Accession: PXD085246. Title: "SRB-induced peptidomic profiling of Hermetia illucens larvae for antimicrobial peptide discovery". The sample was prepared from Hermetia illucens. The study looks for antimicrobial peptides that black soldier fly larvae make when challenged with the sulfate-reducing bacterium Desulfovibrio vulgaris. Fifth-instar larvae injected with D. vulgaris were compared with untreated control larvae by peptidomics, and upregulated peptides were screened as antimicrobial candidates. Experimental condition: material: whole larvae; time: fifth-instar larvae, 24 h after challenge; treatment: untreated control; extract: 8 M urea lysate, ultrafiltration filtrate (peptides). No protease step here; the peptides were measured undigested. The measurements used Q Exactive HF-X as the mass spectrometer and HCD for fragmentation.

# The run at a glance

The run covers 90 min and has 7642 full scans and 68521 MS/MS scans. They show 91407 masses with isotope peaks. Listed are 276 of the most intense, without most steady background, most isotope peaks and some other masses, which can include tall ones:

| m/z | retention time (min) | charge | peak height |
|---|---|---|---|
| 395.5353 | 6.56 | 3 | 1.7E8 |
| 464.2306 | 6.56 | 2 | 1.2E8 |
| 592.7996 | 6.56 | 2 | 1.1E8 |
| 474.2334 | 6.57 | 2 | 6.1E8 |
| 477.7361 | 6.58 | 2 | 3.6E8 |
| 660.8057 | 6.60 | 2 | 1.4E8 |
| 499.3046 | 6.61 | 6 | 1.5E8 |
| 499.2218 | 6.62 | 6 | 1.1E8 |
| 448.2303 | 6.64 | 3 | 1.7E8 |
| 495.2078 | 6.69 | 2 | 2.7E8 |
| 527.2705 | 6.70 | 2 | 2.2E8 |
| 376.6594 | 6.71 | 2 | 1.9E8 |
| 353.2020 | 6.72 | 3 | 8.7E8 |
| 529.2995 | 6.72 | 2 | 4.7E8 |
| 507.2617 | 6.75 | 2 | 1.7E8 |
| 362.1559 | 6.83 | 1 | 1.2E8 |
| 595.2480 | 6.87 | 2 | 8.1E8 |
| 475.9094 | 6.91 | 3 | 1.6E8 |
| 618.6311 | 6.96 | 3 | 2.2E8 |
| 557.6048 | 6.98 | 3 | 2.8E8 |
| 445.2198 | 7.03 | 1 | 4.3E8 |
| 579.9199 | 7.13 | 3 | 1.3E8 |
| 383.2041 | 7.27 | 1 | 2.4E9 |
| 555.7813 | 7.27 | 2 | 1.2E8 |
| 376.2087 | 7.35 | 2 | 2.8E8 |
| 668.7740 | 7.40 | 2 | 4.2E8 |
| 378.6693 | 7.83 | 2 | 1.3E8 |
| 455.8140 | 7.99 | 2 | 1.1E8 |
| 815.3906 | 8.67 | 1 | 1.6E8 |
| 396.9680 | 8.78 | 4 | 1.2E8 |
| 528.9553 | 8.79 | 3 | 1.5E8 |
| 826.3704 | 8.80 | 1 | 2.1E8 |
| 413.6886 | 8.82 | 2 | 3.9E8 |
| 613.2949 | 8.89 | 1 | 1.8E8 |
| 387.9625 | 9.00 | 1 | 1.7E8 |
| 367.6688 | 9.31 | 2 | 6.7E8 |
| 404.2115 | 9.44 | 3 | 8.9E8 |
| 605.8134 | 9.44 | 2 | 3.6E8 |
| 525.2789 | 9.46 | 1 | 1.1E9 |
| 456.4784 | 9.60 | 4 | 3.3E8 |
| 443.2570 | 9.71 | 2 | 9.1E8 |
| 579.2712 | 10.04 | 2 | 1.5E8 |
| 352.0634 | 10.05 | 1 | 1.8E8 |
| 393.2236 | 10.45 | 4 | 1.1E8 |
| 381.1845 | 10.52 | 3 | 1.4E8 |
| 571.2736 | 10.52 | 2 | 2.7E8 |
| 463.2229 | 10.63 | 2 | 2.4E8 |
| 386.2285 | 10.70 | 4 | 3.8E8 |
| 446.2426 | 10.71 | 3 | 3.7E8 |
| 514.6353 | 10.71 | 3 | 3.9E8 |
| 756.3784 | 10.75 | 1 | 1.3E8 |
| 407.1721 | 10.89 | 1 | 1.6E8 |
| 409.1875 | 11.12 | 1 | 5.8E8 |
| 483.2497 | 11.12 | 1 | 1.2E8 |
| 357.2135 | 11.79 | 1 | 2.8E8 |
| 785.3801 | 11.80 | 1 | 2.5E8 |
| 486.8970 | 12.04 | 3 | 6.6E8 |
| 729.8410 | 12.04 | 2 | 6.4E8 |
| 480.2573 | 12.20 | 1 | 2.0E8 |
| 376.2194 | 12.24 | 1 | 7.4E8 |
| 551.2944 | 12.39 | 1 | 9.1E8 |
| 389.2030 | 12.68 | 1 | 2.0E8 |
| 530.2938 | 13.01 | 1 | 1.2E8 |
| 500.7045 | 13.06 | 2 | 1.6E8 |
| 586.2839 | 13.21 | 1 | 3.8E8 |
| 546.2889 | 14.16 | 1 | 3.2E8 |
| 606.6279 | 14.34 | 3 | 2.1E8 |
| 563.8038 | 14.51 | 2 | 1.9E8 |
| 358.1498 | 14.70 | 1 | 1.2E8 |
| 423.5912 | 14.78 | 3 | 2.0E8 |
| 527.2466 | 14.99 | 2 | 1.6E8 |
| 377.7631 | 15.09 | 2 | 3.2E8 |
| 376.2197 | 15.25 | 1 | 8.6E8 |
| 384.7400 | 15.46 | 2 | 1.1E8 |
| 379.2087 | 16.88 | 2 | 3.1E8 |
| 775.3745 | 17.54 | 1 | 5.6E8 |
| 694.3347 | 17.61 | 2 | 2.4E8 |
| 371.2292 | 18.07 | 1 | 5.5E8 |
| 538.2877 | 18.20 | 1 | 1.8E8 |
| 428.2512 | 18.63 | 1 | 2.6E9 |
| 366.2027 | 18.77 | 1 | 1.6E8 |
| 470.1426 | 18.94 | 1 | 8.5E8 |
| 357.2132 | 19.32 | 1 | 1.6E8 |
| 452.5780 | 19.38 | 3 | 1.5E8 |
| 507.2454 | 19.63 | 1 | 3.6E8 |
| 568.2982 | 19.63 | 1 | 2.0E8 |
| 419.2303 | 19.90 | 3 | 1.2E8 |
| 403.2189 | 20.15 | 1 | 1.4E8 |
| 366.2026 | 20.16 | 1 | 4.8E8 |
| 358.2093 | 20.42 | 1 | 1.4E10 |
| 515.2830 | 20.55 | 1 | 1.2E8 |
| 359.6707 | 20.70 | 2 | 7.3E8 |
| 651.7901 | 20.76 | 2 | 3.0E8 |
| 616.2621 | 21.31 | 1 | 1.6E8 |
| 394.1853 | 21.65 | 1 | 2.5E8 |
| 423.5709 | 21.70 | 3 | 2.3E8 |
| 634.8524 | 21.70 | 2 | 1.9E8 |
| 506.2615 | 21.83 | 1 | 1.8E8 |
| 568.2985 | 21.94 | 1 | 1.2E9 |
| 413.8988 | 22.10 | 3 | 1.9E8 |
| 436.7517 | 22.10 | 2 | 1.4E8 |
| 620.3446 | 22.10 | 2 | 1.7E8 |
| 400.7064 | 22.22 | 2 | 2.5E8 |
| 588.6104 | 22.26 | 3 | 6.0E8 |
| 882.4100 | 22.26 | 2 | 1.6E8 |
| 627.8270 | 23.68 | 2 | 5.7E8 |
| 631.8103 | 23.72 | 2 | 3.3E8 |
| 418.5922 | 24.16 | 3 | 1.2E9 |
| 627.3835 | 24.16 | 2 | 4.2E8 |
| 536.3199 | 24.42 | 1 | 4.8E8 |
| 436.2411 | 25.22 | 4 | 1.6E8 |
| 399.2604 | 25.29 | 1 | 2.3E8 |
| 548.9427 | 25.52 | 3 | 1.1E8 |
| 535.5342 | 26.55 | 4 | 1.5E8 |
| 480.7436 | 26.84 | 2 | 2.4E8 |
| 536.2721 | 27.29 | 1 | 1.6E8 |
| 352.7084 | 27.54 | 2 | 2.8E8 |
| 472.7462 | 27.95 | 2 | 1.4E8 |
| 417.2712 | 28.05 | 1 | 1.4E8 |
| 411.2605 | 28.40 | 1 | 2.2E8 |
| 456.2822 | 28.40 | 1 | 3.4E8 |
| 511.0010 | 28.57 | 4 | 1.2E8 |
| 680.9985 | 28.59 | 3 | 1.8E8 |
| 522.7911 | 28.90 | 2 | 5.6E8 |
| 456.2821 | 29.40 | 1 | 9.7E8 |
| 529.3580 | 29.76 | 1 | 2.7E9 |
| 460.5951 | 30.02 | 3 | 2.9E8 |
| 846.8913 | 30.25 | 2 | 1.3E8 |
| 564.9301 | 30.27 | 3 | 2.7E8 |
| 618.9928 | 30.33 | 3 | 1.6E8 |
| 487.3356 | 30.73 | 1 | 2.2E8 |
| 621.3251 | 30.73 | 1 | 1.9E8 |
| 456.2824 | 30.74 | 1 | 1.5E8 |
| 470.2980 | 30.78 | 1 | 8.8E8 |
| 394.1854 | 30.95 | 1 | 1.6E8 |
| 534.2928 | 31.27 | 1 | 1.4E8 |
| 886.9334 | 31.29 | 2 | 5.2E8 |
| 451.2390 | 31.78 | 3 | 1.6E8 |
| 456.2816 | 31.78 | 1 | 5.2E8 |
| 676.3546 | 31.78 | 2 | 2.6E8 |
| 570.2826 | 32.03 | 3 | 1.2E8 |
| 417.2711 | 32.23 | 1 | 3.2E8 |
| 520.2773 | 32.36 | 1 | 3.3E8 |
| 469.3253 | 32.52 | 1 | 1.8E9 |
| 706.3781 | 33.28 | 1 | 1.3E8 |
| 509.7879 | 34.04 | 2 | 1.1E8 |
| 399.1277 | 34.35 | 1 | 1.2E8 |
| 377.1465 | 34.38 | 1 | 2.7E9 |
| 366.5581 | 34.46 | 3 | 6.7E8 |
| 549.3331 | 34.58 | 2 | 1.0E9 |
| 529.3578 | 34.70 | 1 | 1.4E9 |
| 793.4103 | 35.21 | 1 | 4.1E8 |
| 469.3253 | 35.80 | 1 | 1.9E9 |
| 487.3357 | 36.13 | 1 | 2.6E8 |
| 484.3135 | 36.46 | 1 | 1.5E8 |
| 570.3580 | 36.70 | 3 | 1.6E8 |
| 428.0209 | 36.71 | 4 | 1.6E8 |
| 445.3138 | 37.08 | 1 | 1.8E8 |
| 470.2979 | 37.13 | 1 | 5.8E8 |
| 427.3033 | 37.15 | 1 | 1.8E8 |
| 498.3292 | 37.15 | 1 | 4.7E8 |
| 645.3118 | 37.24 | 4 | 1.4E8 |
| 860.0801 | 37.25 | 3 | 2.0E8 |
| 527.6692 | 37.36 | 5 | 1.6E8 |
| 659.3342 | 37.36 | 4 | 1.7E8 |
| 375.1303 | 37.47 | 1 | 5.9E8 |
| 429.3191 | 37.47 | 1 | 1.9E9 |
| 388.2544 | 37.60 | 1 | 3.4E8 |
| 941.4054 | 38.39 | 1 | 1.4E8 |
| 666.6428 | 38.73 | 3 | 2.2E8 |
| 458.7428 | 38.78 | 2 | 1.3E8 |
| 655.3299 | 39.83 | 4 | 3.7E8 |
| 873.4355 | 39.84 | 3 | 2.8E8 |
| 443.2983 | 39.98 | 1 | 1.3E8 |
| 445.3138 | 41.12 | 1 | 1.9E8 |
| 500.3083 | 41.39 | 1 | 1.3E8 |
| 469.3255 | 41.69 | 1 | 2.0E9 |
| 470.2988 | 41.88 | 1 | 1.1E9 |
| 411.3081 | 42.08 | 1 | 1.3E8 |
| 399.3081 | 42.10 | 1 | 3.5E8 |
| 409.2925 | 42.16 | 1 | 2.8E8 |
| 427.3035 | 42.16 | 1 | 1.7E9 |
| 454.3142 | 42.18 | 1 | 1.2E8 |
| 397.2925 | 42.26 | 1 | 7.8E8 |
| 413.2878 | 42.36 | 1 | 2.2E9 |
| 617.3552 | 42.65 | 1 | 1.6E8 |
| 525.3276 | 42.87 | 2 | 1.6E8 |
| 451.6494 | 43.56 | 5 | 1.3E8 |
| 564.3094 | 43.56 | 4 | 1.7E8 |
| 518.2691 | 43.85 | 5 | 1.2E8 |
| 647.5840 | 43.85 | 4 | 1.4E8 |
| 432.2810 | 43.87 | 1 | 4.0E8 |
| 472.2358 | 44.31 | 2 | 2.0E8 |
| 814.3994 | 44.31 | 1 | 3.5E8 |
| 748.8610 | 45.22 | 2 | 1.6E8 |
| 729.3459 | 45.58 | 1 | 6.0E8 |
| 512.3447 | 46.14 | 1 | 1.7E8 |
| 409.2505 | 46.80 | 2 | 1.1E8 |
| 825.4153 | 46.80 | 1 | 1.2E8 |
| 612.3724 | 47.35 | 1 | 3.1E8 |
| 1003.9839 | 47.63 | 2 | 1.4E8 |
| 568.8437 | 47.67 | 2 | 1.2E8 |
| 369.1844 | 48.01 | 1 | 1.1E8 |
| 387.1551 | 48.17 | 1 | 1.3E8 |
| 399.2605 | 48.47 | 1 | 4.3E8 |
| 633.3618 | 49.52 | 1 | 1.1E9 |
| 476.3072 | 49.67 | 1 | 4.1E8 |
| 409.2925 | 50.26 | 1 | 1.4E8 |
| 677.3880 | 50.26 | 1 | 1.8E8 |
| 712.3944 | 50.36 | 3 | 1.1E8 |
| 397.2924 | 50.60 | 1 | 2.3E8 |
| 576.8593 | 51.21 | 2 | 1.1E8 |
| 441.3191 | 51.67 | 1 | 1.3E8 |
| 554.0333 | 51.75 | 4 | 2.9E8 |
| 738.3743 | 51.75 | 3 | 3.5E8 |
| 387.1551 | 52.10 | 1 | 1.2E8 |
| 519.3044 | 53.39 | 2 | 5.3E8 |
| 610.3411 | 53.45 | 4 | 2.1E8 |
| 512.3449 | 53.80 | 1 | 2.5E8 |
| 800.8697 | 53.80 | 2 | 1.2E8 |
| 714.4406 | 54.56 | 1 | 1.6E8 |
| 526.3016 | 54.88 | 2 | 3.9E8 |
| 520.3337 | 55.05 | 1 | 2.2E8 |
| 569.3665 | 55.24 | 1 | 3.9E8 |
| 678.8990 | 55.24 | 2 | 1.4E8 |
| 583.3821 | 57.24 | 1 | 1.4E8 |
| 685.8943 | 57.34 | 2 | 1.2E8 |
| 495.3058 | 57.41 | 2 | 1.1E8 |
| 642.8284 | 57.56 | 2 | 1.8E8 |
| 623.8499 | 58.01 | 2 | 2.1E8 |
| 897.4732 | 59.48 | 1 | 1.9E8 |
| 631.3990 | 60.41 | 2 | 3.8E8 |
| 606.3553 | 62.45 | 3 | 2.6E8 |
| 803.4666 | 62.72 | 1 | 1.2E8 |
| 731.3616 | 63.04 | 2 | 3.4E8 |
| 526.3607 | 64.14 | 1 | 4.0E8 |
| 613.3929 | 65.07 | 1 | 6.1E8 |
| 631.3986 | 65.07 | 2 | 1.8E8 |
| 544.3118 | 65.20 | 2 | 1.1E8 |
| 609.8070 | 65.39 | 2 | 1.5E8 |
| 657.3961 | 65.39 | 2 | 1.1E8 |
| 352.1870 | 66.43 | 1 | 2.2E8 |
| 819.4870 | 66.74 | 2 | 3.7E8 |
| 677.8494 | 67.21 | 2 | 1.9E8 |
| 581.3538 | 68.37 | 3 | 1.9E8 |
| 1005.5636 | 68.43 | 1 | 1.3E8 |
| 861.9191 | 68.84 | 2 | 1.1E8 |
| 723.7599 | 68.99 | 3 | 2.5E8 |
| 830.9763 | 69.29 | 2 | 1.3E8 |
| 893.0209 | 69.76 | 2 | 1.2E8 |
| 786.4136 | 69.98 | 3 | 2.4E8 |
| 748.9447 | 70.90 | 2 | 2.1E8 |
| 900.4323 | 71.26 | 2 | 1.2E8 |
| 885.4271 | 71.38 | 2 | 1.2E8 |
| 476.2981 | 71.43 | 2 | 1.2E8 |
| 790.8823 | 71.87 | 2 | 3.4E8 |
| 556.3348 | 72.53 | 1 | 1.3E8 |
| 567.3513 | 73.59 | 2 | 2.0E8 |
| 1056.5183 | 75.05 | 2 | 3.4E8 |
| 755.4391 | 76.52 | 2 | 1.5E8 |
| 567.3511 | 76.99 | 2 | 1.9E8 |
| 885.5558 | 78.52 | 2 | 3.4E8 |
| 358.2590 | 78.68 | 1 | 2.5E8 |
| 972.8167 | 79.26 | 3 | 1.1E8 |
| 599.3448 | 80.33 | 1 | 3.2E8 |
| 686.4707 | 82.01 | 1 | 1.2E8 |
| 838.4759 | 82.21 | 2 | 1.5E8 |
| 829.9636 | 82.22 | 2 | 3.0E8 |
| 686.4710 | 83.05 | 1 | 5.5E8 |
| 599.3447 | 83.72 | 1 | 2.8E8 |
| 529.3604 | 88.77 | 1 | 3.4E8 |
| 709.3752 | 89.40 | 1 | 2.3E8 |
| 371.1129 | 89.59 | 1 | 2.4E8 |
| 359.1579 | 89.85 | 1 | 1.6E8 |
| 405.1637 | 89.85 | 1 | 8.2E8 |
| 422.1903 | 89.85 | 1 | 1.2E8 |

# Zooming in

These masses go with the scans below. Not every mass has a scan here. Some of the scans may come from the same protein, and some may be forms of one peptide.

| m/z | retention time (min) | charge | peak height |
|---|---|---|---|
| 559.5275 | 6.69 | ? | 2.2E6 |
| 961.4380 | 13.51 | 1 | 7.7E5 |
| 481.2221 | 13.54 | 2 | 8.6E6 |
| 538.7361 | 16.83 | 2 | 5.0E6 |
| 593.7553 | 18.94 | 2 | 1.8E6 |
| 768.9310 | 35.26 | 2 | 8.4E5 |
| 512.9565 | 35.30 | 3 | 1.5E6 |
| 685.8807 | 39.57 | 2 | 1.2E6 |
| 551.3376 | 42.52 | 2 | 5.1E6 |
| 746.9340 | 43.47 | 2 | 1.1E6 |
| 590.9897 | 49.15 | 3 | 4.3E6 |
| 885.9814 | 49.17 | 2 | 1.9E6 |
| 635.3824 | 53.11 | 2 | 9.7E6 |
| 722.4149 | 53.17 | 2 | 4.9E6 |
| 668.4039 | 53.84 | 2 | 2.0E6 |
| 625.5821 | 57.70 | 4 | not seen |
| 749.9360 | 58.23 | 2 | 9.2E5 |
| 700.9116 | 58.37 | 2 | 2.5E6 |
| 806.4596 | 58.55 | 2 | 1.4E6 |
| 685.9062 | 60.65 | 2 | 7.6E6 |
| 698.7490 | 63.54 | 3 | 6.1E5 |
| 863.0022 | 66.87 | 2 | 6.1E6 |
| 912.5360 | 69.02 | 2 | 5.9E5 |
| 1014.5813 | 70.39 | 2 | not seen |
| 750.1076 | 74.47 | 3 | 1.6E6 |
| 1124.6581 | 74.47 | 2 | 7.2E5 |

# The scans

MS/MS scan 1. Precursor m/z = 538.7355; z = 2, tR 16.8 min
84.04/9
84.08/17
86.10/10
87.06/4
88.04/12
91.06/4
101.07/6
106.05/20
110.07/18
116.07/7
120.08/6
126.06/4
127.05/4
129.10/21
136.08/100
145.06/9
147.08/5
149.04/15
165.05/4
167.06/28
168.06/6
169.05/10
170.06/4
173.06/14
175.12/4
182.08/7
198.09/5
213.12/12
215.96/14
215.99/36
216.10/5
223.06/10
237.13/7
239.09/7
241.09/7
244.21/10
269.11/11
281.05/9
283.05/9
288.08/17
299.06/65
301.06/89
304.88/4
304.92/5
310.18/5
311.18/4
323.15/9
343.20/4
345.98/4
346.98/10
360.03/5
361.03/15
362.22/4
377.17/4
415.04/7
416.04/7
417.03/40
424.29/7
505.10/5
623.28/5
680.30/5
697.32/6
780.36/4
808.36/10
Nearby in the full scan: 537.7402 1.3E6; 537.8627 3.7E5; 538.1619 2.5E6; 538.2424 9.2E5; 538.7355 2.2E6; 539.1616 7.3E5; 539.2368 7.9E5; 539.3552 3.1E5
Annotation: 84.04 Imm-Q-NH3 | 88.04 a1 | 101.07 Imm-Q | 106.05 y1 | 110.07 Imm-H | 136.08 Imm-Y | 145.06 a2 | 173.06 b2 | 269.11 y2 | 288.08 b3 | 323.15 internal-HGQ | 623.28 b6 | 680.30 b7 | 780.36 a8 | 808.36 b8
Sequences that fit:
  DGDVVHGQYS | 99%

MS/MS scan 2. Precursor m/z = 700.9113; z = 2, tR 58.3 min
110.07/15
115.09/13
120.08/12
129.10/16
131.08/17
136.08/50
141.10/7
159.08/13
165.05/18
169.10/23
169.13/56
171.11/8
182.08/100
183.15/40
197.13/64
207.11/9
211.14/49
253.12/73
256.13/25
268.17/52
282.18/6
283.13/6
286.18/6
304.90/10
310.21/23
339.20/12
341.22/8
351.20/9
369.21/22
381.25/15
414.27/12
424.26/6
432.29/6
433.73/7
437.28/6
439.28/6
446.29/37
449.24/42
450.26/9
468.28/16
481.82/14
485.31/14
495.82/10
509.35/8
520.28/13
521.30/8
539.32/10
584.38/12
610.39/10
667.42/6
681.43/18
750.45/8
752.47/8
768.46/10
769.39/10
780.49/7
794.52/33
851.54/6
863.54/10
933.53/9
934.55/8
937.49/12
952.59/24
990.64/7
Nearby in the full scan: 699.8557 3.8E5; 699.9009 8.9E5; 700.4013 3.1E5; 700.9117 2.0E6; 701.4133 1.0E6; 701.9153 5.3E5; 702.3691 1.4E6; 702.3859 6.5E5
Annotation: 131.08 a2 | 136.08 Imm-Y | 159.08 b2 | 182.08 y1 | 253.12 y2 | 256.13 b3 | 268.17 internal-APV | 282.18 internal-APL | 286.18 internal-TIA | 310.21 internal-PLV | 339.20 internal-APVA | 341.22 a4 | 351.20 b4-H2O | 369.21 b4 | 381.25 internal-APLV | 414.27 internal-AKTI | 449.24 y4 | 468.28 b5 | 509.35 internal-PLVAK | 520.28 y5 | 521.30 b6-H2O | 539.32 b6 | 610.39 internal-PLVAKT | 667.42 b7 | 750.45 b8-H2O | 768.46 b8 | 863.54 b9-H2O | 952.59 b10
Sequences that fit:
  SAPLVAKTIAPVAY | 99%

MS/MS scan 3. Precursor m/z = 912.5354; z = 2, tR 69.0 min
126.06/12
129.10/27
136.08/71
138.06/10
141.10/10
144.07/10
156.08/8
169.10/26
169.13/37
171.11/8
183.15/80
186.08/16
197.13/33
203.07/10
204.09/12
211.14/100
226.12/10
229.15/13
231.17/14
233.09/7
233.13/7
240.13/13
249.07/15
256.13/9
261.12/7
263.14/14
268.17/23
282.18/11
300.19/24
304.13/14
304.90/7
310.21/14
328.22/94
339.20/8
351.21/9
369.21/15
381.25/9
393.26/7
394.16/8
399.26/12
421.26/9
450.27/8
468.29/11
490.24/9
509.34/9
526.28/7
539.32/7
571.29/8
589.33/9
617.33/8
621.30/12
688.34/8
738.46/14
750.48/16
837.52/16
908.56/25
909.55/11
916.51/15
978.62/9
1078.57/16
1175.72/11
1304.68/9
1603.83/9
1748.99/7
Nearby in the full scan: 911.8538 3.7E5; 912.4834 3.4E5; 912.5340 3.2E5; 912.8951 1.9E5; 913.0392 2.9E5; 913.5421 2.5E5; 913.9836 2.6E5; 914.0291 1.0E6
Annotation: 136.08 Imm-Y | 231.17 y2 | 256.13 b3 | 268.17 internal-VAP | 282.18 internal-APL | 310.21 y3-H2O | 328.22 y3 | 339.20 internal-AVAP | 351.21 b4-H2O | 369.21 b4 | 399.26 y4 | 450.27 b5-H2O | 468.29 b5 | 539.32 b6 | 738.46 b8 | 837.52 b9 | 908.56 b10 | 916.51 y9 | 1175.72 b13
Sequences that fit:
  SAPLVAKAVAPVAYSAPLV | 99%

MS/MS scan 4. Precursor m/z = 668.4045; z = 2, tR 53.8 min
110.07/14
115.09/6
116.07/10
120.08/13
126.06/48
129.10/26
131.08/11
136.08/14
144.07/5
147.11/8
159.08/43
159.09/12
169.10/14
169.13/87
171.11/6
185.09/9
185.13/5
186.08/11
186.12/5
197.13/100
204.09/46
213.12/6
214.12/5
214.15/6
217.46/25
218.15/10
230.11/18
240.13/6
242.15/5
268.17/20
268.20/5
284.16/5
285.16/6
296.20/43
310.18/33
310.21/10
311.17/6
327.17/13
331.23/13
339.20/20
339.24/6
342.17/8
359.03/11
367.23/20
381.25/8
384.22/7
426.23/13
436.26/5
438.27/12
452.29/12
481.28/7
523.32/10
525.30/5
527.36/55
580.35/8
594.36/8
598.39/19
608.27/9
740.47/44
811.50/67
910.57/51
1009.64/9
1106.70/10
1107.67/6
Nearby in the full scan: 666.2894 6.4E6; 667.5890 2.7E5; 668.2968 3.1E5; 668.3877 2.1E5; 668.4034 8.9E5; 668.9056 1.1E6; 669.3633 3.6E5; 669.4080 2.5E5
Annotation: 129.10 y1-H2O | 131.08 a2 | 147.11 y1 | 159.08 b2 | 214.12 internal-AAA | 218.15 y2 | 230.11 b3 | 240.13 internal-AAP | 242.15 internal-VAA | 268.17 internal-APV | 285.16 internal-AAAA | 296.20 internal-PVV | 310.21 internal-PVL | 311.17 internal-AAAP | 327.17 b4 | 331.23 y3 | 339.20 internal-AAPV | 367.23 internal-APVV | 381.25 internal-APVL | 426.23 b5 | 438.27 internal-PVVAA | 525.30 b6 | 527.36 y5 | 598.39 y6 | 740.47 y8 | 811.50 y9 | 910.57 y10 | 1009.64 y11 | 1106.70 y12
Sequences that fit:
  SAAPVVAAAAPVLAK | 99%

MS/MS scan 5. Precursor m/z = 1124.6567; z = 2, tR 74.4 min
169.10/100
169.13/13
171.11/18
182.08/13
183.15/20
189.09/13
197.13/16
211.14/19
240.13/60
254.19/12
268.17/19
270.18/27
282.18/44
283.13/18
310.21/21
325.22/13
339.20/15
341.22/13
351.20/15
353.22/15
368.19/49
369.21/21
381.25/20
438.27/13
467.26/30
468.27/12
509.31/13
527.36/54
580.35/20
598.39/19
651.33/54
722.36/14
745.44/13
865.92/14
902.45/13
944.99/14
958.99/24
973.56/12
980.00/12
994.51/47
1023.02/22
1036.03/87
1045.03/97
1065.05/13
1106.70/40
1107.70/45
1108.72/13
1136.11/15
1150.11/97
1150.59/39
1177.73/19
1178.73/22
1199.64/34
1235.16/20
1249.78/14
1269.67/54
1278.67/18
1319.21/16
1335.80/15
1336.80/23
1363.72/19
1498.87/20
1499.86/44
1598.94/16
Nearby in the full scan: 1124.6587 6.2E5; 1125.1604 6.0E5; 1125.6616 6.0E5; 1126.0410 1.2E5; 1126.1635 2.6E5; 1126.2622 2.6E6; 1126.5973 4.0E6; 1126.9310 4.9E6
Relative to scan 4, the neutral mass is about 912.50 Da heavier. Recurring here: scan 4's y5, y6 and y12.
Annotation: 171.11 b2 | 381.25 b4 | 527.36 y5 | 598.39 y6 | 1106.70 y12 | 1107.70 y12 isotope | 1177.73 y13 | 1178.73 y13 isotope | 1335.80 y15 | 1336.80 y15 isotope | 1498.87 y16
Sequences that fit:
  GLLPAAQVYSAAPVVAAAAPVLAK | 90%

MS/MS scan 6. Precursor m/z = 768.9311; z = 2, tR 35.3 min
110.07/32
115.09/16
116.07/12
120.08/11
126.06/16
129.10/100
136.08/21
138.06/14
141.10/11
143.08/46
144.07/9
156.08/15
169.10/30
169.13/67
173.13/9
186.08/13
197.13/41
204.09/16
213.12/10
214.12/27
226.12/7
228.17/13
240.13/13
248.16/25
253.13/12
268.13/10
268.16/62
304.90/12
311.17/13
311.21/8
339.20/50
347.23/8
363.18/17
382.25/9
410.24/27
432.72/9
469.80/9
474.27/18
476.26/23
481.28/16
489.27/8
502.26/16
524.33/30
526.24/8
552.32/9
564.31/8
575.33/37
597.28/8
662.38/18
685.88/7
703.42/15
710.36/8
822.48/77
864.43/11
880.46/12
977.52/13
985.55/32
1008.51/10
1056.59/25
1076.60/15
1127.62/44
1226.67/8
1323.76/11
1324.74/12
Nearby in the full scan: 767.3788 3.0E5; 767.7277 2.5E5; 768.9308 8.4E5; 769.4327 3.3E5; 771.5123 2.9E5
Annotation: 110.07 Imm-H | 115.09 a2 | 136.08 Imm-Y | 143.08 b2 | 214.12 b3 | 240.13 internal-AAP | 248.16 y2 | 268.16 internal-APV | 311.17 b4 | 339.20 internal-AAPV | 347.23 y3 | 363.18 internal-PGHA | 410.24 b5 | 476.26 internal-PGHAI | 481.28 b6 | 502.26 internal-PVAAY | 552.32 b7 | 564.31 y11^2 | 575.33 internal-PGHAIV | 662.38 y13^2 | 822.48 y8 | 985.55 y9 | 1056.59 y10 | 1127.62 y11 | 1323.76 y13
Sequences that fit:
  AAAPVAAYPGHAIVKT | 99%

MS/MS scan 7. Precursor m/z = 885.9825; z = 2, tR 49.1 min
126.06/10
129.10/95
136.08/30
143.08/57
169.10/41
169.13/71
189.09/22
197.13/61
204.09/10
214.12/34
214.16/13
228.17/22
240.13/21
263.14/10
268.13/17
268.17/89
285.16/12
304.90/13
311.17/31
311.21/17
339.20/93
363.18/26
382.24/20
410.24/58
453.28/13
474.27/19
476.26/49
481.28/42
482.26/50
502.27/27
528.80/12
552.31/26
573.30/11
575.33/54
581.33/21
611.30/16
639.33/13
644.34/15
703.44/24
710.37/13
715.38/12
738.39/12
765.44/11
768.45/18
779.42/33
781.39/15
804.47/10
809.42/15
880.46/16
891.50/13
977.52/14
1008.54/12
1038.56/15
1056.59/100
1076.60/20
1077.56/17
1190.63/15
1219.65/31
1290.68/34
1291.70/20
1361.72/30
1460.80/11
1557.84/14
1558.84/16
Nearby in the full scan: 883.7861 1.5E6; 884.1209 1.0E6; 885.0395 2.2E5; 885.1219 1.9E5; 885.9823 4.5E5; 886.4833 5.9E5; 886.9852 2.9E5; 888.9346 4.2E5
Compared with scan 6, this peptide measures about 234.10 Da heavier. Shared peaks include scan 6's b2, b3, b4, b5, b6 and b7. Moved by the same mass: that scan's y2 to 482.26 (y4 here), y3 to 581.33 (y5 here), y8 to 1056.59 (y10 here), y9 to 1219.65 (y11 here), y10 to 1290.68 (y12 here).
Annotation: 136.08 Imm-Y | 143.08 b2 | 214.12 b3 | 240.13 internal-AAP | 268.17 internal-APV | 311.17 b4 | 339.20 internal-AAPV | 363.18 internal-PGHA | 382.24 a5 | 410.24 b5 | 453.28 a6 | 476.26 internal-PGHAI | 481.28 b6 | 482.26 y4 | 528.80 y10^2 | 552.31 b7 | 575.33 internal-PGHAIV | 581.33 y5 | 715.38 b8 | 765.44 y7 | 779.42 y15^2 | 1038.56 y10-H2O | 1056.59 y10 | 1077.56 b12 | 1190.63 b13 | 1219.65 y11 | 1290.68 y12 | 1361.72 y13 | 1460.80 y14 | 1557.84 y15 | 1558.84 y15 isotope
Sequences that fit:
  AAAPVAAYPGHAIVKTSF | 99%

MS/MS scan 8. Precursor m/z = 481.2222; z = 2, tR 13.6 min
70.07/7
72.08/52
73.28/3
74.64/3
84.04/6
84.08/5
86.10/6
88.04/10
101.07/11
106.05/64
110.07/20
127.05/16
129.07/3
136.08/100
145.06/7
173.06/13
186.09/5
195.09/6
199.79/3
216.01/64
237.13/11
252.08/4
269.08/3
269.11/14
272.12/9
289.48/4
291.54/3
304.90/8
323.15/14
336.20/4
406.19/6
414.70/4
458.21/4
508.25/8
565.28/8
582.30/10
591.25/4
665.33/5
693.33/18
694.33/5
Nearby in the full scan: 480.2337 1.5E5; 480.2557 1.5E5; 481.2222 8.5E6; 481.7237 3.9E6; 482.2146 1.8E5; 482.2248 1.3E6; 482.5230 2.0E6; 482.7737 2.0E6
Relative to scan 1, this peptide measures about 115.03 Da lighter. Recurring here: scan 1's y1 and y2. Shifted by that mass: scan 1's b3 to 173.06 (b2 here), b6 to 508.25 (b5 here), b7 to 565.28 (b6 here), b8 to 693.33 (b7 here).
Annotation: 72.08 Imm-V | 84.04 Imm-Q-NH3 | 88.04 y1-H2O | 101.07 Imm-Q | 106.05 y1 | 110.07 Imm-H | 136.08 Imm-Y | 145.06 a2 | 173.06 b2 | 186.09 internal-GQ | 195.09 internal-HG | 237.13 internal-VH | 269.11 y2 | 272.12 b3 | 323.15 internal-HGQ | 336.20 internal-VVH | 508.25 b5 | 565.28 b6 | 591.25 y5 | 693.33 b7
Sequences that fit:
  GDVVHGQYS | 99%

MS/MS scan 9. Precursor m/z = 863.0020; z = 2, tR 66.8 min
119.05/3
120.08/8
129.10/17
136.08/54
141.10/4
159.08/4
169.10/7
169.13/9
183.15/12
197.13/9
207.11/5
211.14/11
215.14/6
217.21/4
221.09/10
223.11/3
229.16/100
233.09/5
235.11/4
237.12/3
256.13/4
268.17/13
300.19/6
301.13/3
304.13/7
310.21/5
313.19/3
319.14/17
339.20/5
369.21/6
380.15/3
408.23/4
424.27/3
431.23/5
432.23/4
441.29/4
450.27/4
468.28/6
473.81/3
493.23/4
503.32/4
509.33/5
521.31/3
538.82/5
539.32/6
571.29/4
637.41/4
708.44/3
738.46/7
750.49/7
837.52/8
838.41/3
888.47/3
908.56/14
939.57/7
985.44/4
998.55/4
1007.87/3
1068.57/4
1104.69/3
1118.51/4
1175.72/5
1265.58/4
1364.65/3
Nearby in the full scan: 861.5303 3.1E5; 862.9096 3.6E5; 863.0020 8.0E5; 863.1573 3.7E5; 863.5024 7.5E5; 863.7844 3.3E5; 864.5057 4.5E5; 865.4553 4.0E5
Against scan 3, the neutral mass is about 99.07 Da lighter. The peaks in common include that scan's b3, b4, b5, b6, b8, b9, b10 and b13. Moved by the same mass: that scan's y3 to 229.16 (y2 here), y4 to 300.19 (y3 here).
Annotation: 136.08 Imm-Y | 141.10 internal-AP-CO | 159.08 b2 | 169.10 internal-AP | 169.13 internal-PV-CO | 197.13 internal-PV | 207.11 internal-AY-CO | 211.14 y2-H2O | 229.16 y2 | 235.11 internal-AY | 256.13 b3 | 268.17 internal-VAP | 300.19 y3 | 310.21 internal-PLV | 339.20 internal-AVAP | 369.21 b4 | 431.23 internal-PVAY | 450.27 b5-H2O | 468.28 b5 | 521.31 b6-H2O | 539.32 b6 | 738.46 b8 | 837.52 b9 | 908.56 b10 | 1104.69 b12 | 1175.72 b13
Sequences that fit:
  SAPLVAKAVAPVAYSAPL | 99%

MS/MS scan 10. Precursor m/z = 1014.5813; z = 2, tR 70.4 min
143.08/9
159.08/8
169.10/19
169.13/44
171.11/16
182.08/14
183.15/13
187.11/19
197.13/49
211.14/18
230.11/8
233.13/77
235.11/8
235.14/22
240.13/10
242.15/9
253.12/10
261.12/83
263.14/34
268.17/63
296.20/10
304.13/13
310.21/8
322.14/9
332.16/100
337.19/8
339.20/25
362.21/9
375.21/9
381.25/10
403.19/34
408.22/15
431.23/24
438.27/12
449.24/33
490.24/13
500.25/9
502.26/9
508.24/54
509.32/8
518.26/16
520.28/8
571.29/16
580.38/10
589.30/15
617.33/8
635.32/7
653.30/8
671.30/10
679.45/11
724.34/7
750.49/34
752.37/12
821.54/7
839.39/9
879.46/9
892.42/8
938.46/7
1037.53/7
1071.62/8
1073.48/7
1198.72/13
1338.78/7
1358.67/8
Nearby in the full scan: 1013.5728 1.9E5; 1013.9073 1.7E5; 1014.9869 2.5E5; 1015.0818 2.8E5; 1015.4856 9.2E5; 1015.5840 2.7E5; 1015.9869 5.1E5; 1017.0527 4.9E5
Annotation: 171.11 b2 | 182.08 y1 | 235.11 y2-H2O | 242.15 b3 | 253.12 y2 | 339.20 b4 | 431.23 y4-H2O | 438.27 b5 | 449.24 y4 | 520.28 y5 | 1198.72 y12 | 1338.78 b14
Sequences that fit:
  AVAPVAYSAPLVAKAVAPVAY | 90%

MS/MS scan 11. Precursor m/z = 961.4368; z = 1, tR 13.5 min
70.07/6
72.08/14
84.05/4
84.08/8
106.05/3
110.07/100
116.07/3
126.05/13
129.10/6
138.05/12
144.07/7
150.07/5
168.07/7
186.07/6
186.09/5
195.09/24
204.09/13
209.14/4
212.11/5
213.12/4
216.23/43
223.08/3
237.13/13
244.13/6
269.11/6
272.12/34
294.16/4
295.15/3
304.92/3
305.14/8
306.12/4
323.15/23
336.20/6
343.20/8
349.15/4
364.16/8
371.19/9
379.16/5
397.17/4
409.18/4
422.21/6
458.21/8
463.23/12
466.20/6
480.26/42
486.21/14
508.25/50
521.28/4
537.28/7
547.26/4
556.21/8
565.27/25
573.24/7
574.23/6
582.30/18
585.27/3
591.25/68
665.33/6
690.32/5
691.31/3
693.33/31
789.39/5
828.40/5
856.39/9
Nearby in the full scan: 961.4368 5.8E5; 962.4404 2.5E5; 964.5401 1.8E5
The same neutral mass as scan 8, at another charge and at about the same time. Recurring here: scan 8's b3, b5, b6, b7, y1, y2 and y5.
Annotation: 72.08 Imm-V | 84.05 Imm-Q-NH3 | 106.05 y1 | 110.07 Imm-H | 195.09 internal-HG | 209.14 internal-VH-CO | 237.13 internal-VH | 244.13 a3 | 269.11 y2 | 272.12 b3 | 294.16 internal-VHG | 323.15 internal-HGQ | 336.20 internal-VVH | 343.20 a4 | 349.15 internal-GQY | 371.19 b4 | 379.16 y3-H2O | 397.17 y3 | 422.21 internal-VHGQ | 480.26 a5 | 486.21 internal-HGQY | 508.25 b5 | 537.28 a6 | 547.26 b6-H2O | 565.27 b6 | 573.24 y5-H2O | 574.23 y5-NH3 | 591.25 y5 | 665.33 a7 | 690.32 y6 | 693.33 b7 | 789.39 y7 | 828.40 a8 | 856.39 b8
Sequences that fit:
  GDVVHGQYS | 99%

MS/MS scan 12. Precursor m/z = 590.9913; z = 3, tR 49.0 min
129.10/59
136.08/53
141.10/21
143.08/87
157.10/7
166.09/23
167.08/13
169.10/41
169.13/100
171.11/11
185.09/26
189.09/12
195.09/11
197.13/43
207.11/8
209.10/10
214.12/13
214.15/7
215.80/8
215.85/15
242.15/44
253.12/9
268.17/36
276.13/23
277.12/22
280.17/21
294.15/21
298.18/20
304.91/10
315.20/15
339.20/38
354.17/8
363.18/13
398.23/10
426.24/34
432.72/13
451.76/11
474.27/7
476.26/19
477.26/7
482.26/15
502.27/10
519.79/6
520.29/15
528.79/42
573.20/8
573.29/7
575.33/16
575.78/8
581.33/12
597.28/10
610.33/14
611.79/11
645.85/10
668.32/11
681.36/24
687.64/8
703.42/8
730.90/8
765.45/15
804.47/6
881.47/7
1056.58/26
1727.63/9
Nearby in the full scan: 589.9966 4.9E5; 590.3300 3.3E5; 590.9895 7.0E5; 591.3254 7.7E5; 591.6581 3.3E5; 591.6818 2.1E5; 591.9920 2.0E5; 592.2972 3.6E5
Same neutral mass as scan 7, in a different charge state and at about the same time. Shared peaks include scan 7's b2, b3, y4, y5, y7, y10 and y10^2.
Annotation: 136.08 Imm-Y | 143.08 b2 | 166.09 y1 | 214.12 b3 | 242.15 internal-VAA | 253.12 y2 | 268.17 internal-APV | 339.20 y6-NH3^2 | 354.17 y3 | 363.18 internal-PGHA | 451.76 y8^2 | 476.26 internal-PGHAI | 482.26 y4 | 502.27 internal-PVAAY | 519.79 y10-H2O^2 | 520.29 y10-NH3^2 | 528.79 y10^2 | 575.33 internal-PGHAIV | 581.33 y5 | 610.33 y11^2 | 645.85 y12^2 | 681.36 y13^2 | 730.90 y14^2 | 765.45 y7 | 1056.58 y10
Sequences that fit:
  AAAPVAAYPGHAIVKTSF | 99%

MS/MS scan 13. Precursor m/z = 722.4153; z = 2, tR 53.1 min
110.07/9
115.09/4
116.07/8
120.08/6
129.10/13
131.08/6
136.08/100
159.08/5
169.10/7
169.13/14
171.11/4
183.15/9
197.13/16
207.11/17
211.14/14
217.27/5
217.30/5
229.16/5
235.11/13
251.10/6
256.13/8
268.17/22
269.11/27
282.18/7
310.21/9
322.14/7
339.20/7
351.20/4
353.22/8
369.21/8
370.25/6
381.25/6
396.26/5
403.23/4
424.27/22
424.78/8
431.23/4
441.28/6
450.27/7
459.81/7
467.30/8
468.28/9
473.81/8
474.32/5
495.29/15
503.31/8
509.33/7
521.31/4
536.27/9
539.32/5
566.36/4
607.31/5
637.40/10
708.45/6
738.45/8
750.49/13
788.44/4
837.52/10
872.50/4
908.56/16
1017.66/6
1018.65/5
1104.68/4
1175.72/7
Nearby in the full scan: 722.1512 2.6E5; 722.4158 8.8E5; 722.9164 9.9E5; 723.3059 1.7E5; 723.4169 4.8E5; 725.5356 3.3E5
Relative to scan 9, the neutral mass is about 281.17 Da lighter. Recurring here: scan 9's b4, b5, b6, b8, b9, b10, b12 and b13.
Annotation: 131.08 a2 | 136.08 Imm-Y | 159.08 b2 | 169.10 internal-AP | 169.13 internal-PV-CO | 171.11 internal-VA | 183.15 internal-PL-CO | 197.13 internal-PV | 207.11 internal-AY-CO | 211.14 internal-PL | 235.11 internal-AY | 251.10 y2-H2O | 256.13 b3 | 268.17 internal-VAP | 269.11 y2 | 282.18 internal-APL | 310.21 internal-PLV | 322.14 y3-H2O | 339.20 internal-AVAP | 351.20 b4-H2O | 369.21 b4 | 370.25 internal-VAKA | 381.25 internal-APLV | 431.23 internal-PVAY | 450.27 b5-H2O | 468.28 b5 | 503.31 b11^2 | 521.31 b6-H2O | 536.27 y5 | 539.32 b6 | 607.31 y6 | 738.45 b8 | 837.52 b9 | 908.56 b10 | 1104.68 b12 | 1175.72 b13
Sequences that fit:
  SAPLVAKAVAPVAYS | 99%

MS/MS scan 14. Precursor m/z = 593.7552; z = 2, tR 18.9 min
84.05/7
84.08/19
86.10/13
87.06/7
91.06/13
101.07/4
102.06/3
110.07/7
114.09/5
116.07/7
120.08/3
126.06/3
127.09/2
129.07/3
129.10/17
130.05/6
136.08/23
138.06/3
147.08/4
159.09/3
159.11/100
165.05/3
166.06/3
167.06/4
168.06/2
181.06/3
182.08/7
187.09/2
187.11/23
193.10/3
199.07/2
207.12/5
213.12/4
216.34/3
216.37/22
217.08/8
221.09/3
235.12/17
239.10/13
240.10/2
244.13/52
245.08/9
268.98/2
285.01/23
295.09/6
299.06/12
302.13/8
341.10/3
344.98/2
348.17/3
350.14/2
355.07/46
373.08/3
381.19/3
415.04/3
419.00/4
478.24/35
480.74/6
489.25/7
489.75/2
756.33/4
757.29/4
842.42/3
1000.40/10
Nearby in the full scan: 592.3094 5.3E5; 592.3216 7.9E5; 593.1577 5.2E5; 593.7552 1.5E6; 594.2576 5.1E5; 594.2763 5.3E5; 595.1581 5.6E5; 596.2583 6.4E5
Annotation: 84.05 Imm-E-H2O | 101.07 Imm-Q | 102.06 Imm-E | 110.07 Imm-H | 129.07 y1-H2O | 130.05 y1-NH3 | 136.08 Imm-Y | 147.08 y1 | 159.11 a2 | 187.11 b2 | 207.12 internal-PH-CO | 217.08 internal-DE-CO | 235.12 internal-PH | 244.13 y2 | 245.08 internal-DE | 302.13 b3 | 381.19 y3 | 478.24 y4 | 756.33 y6 | 1000.40 y8
Sequences that fit:
  SVDEYDPHPQ | 98%

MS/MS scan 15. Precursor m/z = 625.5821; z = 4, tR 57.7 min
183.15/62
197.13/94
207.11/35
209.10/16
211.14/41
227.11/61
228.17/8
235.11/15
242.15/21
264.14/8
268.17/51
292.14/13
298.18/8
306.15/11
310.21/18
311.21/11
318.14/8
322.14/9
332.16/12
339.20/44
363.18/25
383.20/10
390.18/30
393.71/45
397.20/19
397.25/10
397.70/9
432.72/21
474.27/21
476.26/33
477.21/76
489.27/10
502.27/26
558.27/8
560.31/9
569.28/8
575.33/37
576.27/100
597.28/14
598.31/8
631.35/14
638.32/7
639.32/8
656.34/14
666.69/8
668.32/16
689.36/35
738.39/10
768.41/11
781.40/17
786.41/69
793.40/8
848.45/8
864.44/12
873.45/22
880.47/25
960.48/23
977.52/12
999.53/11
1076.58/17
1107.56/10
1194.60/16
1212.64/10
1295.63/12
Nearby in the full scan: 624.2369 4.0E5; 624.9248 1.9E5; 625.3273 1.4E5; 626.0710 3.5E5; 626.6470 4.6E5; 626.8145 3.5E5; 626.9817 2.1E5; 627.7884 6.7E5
Annotation: 183.15 internal-PI-CO | 197.13 b2 | 207.11 internal-AY-CO | 209.10 y2-H2O | 211.14 internal-PI | 227.11 y2 | 228.17 internal-VK | 235.11 internal-AY | 242.15 internal-VAA | 268.17 b3 | 292.14 internal-PGH | 298.18 internal-SPI | 306.15 internal-AAY | 310.21 internal-PIV | 311.21 a4 | 318.14 internal-YPG | 322.14 internal-SFS | 332.16 internal-AYP | 339.20 b4 | 363.18 internal-PGHA | 390.18 y3 | 393.71 y7^2 | 397.25 internal-SPIV | 432.72 b9^2 | 474.27 a5 | 476.26 internal-PGHAI | 477.21 y4 | 489.27 b10^2 | 502.27 b5 | 558.27 y5-H2O | 560.31 internal-PIVSY | 575.33 internal-PGHAIV | 576.27 y5 | 631.35 internal-PIVSYA | 638.32 b7-H2O | 656.34 b7 | 666.69 y19^3 | 689.36 y6 | 786.41 y7 | 793.40 b8 | 848.45 b17-H2O^2 | 864.44 b9 | 873.45 y8 | 960.48 y9 | 977.52 b10 | 999.53 y19^2 | 1076.58 b11 | 1107.56 y10 | 1295.63 y12
Sequences that fit:
  PVAAYPGHAIVKTSFSSPIVSYAH | 99%

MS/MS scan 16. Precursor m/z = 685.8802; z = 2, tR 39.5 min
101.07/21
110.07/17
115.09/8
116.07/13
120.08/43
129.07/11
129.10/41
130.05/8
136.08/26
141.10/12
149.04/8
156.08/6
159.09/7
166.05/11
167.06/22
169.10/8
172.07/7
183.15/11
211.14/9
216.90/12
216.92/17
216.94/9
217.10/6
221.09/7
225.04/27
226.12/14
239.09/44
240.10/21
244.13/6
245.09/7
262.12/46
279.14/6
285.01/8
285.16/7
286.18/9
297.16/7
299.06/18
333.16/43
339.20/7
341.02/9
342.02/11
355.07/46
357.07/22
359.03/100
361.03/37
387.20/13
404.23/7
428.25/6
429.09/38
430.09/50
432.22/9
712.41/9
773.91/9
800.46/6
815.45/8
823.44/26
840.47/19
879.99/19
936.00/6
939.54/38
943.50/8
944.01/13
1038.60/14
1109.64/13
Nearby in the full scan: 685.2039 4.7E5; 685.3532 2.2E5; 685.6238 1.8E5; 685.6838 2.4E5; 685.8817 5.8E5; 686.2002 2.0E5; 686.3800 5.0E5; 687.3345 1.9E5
Annotation: 101.07 Imm-Q | 120.08 Imm-F | 245.09 b2-NH3 | 262.12 b2 | 285.16 internal-NAV | 333.16 b3 | 339.20 internal-QPL | 404.23 a4 | 428.25 y5 | 432.22 b4 | 712.41 y7 | 815.45 b7 | 823.44 y8-NH3 | 840.47 y8 | 939.54 y9 | 943.50 b8 | 1038.60 y10 | 1109.64 y11
Sequences that fit:
  FNAVVQRQPLGAA | 99%

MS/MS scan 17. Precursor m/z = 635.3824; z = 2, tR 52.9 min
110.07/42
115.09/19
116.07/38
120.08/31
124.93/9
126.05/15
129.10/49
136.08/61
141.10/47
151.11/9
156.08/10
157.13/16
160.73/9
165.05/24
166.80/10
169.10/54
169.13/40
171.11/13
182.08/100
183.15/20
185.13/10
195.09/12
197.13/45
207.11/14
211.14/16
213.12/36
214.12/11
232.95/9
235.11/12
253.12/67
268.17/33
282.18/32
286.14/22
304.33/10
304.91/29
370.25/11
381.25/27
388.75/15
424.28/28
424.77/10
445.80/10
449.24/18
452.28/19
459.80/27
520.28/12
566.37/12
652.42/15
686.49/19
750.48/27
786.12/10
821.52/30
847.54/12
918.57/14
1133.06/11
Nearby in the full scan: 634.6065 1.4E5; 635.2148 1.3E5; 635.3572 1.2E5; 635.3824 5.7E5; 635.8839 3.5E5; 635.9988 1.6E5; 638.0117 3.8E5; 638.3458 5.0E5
Against scan 10, the neutral mass is about 758.40 Da lighter. Recurring here: scan 10's y1, y2, y4 and y5.
Annotation: 136.08 Imm-Y | 141.10 a2 | 169.10 b2 | 169.13 internal-PV-CO | 171.11 internal-VA | 182.08 y1 | 183.15 internal-PL-CO | 197.13 internal-PV | 211.14 internal-PL | 235.11 y2-H2O | 253.12 y2 | 268.17 internal-VAP | 282.18 b3 | 370.25 internal-VAKA | 381.25 b4 | 449.24 y4 | 452.28 b5 | 459.80 b10^2 | 520.28 y5 | 750.48 b8 | 821.52 b9 | 918.57 b10
Sequences that fit:
  APLVAKAVAPVAY | 99%

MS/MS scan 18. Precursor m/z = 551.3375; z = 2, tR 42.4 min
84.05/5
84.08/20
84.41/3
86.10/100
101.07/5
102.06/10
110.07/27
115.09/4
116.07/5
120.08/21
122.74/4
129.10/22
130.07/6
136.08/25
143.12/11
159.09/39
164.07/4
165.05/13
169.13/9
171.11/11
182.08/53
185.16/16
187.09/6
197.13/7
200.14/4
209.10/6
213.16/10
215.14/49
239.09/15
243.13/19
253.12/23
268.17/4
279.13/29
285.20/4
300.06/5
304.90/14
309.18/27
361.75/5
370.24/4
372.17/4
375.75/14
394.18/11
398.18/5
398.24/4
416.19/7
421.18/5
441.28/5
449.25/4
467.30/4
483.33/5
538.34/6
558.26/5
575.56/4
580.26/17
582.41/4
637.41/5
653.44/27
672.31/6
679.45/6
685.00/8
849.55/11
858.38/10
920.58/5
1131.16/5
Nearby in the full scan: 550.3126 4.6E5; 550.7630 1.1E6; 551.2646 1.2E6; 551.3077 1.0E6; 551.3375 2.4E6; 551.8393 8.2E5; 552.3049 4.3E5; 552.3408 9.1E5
Relative to scan 17, this peptide measures about 168.09 Da lighter. Shared peaks include scan 17's y1, y2 and y4. Shifted by that mass, divided by the ion's charge: scan 17's b4 to 213.16 (b2 here), b8 to 582.41 (b6 here), b9 to 653.44 (b7 here), b10^2 to 375.75 (b8^2 here).
Annotation: 84.08 Imm-K-NH3 | 86.10 Imm-L/I | 136.08 Imm-Y | 164.07 y1-H2O | 182.08 y1 | 185.16 a2 | 213.16 b2 | 253.12 y2 | 268.17 internal-VAP | 370.24 internal-VAKA | 375.75 b8^2 | 449.25 y4 | 483.33 b5 | 582.41 b6 | 653.44 b7 | 849.55 b9 | 920.58 b10
Sequences that fit:
  LVAKAVAPVAY | 95%

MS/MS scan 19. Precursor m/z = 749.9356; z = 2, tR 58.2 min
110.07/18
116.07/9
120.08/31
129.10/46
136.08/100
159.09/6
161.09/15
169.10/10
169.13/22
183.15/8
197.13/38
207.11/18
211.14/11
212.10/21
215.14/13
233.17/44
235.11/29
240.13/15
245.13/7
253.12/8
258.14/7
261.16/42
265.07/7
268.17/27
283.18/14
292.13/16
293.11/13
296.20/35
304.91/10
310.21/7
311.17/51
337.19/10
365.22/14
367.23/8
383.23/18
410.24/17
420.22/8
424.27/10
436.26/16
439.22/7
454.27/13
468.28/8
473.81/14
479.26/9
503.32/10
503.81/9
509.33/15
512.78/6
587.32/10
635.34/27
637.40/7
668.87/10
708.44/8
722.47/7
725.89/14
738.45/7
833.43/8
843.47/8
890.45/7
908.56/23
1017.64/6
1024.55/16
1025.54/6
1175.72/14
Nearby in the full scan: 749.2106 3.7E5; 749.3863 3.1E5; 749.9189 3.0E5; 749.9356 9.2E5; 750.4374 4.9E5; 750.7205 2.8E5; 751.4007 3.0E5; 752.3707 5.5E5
Annotation: 136.08 Imm-Y | 161.09 y2 | 468.28 b5 | 503.32 b11^2 | 738.45 b8 | 908.56 b10 | 1175.72 b13
Sequences that fit:
  TAPVVAKAVAPVAYAA | 30%
  SAPLVAKAVAPVAYAA | 15%

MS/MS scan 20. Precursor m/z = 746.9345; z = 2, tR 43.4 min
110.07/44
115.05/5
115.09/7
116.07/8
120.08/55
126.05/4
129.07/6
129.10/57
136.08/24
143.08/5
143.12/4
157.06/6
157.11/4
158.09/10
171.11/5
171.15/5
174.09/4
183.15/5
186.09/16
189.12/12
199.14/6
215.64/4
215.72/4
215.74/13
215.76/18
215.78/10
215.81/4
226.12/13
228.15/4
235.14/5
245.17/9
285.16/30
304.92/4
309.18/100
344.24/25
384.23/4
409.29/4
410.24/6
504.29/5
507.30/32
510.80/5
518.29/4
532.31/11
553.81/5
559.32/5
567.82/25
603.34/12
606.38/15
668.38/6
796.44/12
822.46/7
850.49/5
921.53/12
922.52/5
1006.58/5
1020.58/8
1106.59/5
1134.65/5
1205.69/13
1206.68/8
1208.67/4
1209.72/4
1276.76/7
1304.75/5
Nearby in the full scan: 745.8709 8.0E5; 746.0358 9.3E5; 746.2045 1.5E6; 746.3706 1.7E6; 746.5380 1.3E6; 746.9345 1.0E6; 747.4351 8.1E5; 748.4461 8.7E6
Annotation: 158.09 a2 | 171.11 y2-H2O | 186.09 b2 | 189.12 y2 | 285.16 b3 | 384.23 b4 | 410.24 internal-PLGAA | 532.31 b10^2 | 559.32 b11-NH3^2 | 567.82 b11^2 | 603.34 b12^2 | 668.38 b6 | 796.44 b7 | 1006.58 b9 | 1134.65 b11 | 1205.69 b12 | 1304.75 b13
Sequences that fit:
  NAVVQRQPLGAAVVA | 99%

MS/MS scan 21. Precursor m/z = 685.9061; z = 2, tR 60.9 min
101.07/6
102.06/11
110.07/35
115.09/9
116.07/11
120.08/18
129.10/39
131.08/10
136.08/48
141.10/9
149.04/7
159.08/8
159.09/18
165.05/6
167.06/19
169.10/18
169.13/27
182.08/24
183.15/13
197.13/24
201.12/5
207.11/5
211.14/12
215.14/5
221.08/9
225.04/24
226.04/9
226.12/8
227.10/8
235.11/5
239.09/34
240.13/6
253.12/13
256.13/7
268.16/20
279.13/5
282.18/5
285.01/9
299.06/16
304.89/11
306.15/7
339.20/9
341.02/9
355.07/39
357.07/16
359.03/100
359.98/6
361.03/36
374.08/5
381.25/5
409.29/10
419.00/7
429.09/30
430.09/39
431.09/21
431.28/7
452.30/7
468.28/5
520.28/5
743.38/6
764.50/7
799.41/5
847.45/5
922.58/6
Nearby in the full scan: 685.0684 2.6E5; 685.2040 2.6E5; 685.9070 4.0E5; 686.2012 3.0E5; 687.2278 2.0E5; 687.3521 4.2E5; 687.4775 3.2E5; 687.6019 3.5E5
Annotation: 131.08 a2 | 136.08 Imm-Y | 159.08 b2 | 182.08 y1 | 235.11 y2-H2O | 253.12 y2 | 256.13 b3 | 468.28 b5 | 520.28 y5 | 922.58 b10
Sequences that fit:
  SAPLVAKAIAPVAY | 90%

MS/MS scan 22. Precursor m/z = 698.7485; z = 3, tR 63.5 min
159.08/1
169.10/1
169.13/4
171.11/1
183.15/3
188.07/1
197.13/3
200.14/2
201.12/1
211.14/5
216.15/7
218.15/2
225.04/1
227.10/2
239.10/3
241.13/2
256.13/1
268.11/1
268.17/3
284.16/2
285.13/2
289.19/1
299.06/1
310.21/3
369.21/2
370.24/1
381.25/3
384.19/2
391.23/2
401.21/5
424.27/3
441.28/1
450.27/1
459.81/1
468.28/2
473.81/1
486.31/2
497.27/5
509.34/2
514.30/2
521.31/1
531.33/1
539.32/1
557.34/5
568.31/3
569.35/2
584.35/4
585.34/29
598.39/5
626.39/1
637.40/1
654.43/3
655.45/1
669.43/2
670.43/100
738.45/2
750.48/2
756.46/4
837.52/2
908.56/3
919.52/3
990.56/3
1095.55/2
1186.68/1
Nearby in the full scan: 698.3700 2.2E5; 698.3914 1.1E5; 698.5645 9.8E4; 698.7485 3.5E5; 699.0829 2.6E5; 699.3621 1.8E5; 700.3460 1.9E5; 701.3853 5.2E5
Against scan 3, the neutral mass is about 270.17 Da heavier. Shared peaks include scan 3's b3, b4, b5, b6, b8, b9 and b10. Moved by the same mass: that scan's y3 to 598.39 (y6 here), y4 to 669.43 (y7 here), y9 to 1186.68 (y12 here).
Annotation: 159.08 b2 | 200.14 y2-H2O | 201.12 y2-NH3 | 218.15 y2 | 256.13 b3 | 268.17 internal-VAP | 289.19 y3 | 310.21 internal-PLV | 369.21 b4 | 370.24 y4-H2O | 381.25 internal-APLV | 450.27 b5-H2O | 468.28 b5 | 509.34 internal-PLVAK | 521.31 b6-H2O | 539.32 b6 | 585.34 y12-NH3^2 | 598.39 y6 | 669.43 y7 | 738.45 b8 | 756.46 y8 | 837.52 b9 | 908.56 b10 | 919.52 y9 | 990.56 y10 | 1186.68 y12
Sequences that fit:
  SAPLVAKAVAPVAYSAPLVAKA | 99%

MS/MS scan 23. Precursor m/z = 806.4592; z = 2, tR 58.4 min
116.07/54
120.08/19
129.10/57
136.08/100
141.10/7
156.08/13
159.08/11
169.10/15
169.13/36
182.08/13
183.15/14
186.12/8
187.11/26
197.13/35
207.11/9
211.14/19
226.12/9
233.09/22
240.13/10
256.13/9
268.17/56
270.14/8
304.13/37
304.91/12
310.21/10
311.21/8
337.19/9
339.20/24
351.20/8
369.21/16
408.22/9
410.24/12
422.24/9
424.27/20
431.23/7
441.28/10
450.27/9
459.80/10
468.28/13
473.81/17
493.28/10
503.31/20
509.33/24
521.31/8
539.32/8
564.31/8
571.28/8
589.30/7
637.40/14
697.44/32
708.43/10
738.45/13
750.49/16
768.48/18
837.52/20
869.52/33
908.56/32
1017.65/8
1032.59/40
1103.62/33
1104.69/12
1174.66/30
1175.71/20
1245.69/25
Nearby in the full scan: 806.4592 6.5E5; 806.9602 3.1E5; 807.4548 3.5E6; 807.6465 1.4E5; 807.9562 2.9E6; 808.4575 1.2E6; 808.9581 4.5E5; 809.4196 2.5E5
Against scan 9, the neutral mass is about 113.09 Da lighter. The peaks in common include scan 9's b4, b5, b6, b8, b9, b10, b12 and b13. Moved by the same mass: scan 9's y2 to 116.07 (y1 here), y3 to 187.11 (y2 here).
Annotation: 116.07 y1 | 136.08 Imm-Y | 159.08 b2 | 169.10 y2-H2O | 187.11 y2 | 256.13 b3 | 268.17 internal-VAP | 310.21 internal-PLV | 339.20 internal-AVAP | 351.20 b4-H2O | 369.21 b4 | 431.23 internal-PVAY | 450.27 b5-H2O | 468.28 b5 | 503.31 b11^2 | 521.31 b6-H2O | 539.32 b6 | 564.31 y12-NH3^2 | 589.30 y6-H2O | 738.45 b8 | 837.52 b9 | 908.56 b10 | 1104.69 b12 | 1175.71 b13
Sequences that fit:
  SAPLVAKAVAPVAYSAP | 99%

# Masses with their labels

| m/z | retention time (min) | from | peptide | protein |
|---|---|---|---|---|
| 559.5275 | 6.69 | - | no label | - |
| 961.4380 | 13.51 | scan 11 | GDVVHGQYS | a variant or close relative of Uncharacterized protein (A0A7R8UP86) |
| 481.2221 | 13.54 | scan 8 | GDVVHGQYS | a variant or close relative of Uncharacterized protein (A0A7R8UP86) |
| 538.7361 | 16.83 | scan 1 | DGDVVHGQYS | a variant or close relative of Uncharacterized protein (A0A7R8UP86) |
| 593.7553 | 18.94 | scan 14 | SVDEYDPHPQ | a variant or close relative of Uncharacterized protein (A0A7R8UP86) |
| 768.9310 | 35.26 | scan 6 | AAAPVAAYPGHAIVKT | Uncharacterized protein (A0A7R8UP86) |
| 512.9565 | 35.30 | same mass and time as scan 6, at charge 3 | AAAPVAAYPGHAIVKT | Uncharacterized protein (A0A7R8UP86) |
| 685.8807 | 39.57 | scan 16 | FNAVVQRQPLGAA | Uncharacterized protein (A0A7R8UP86) |
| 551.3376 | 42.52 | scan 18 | LVAKAVAPVAY | Uncharacterized protein (A0A7R8UP86) |
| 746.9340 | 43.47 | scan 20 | NAVVQRQPLGAAVVA | Uncharacterized protein (A0A7R8UP86) |
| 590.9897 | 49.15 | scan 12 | AAAPVAAYPGHAIVKTSF | Uncharacterized protein (A0A7R8UP86) |
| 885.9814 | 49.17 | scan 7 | AAAPVAAYPGHAIVKTSF | Uncharacterized protein (A0A7R8UP86) |
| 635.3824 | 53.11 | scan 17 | APLVAKAVAPVAY | Uncharacterized protein (A0A7R8UP86) |
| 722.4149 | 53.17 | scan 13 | SAPLVAKAVAPVAYS | Uncharacterized protein (A0A7R8UP86) |
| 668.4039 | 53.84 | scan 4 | SAAPVVAAAAPVLAK | Uncharacterized protein (A0A7R8UP86) |
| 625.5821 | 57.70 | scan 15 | PVAAYPGHAIVKTSFSSPIVSYAH | Uncharacterized protein (A0A7R8UP86) |
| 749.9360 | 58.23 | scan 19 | TAPVVAKAVAPVAYAA (only a guess) | - |
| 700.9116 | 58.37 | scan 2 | SAPLVAKTIAPVAY | Uncharacterized protein (A0A7R8UP86) |
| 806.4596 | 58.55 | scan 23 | SAPLVAKAVAPVAYSAP | Uncharacterized protein (A0A7R8UP86) |
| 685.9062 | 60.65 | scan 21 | SAPLVAKAIAPVAY | a variant or close relative of Uncharacterized protein (A0A7R8UP86) |
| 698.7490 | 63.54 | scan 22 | SAPLVAKAVAPVAYSAPLVAKA | a variant or close relative of Uncharacterized protein (A0A7R8UP86) |
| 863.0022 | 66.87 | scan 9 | SAPLVAKAVAPVAYSAPL | Uncharacterized protein (A0A7R8UP86) |
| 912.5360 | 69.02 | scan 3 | SAPLVAKAVAPVAYSAPLV | Uncharacterized protein (A0A7R8UP86) |
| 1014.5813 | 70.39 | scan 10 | AVAPVAYSAPLVAKAVAPVAY | Uncharacterized protein (A0A7R8UP86) |
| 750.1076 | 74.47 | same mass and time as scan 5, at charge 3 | GLLPAAQVYSAAPVVAAAAPVLAK | Uncharacterized protein (A0A7R8UP86) |
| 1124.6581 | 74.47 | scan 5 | GLLPAAQVYSAAPVVAAAAPVLAK | Uncharacterized protein (A0A7R8UP86) |

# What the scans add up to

- Scans 1, 2, 3, 4, 5, 6, 7, 8, 9, 10, 11, 12, 13, 14, 15, 16, 17, 18, 20, 21, 22 and 23: 20 peptides of Uncharacterized protein (HERILL_LOCUS7056, A0A7R8UP86) or of its close relatives.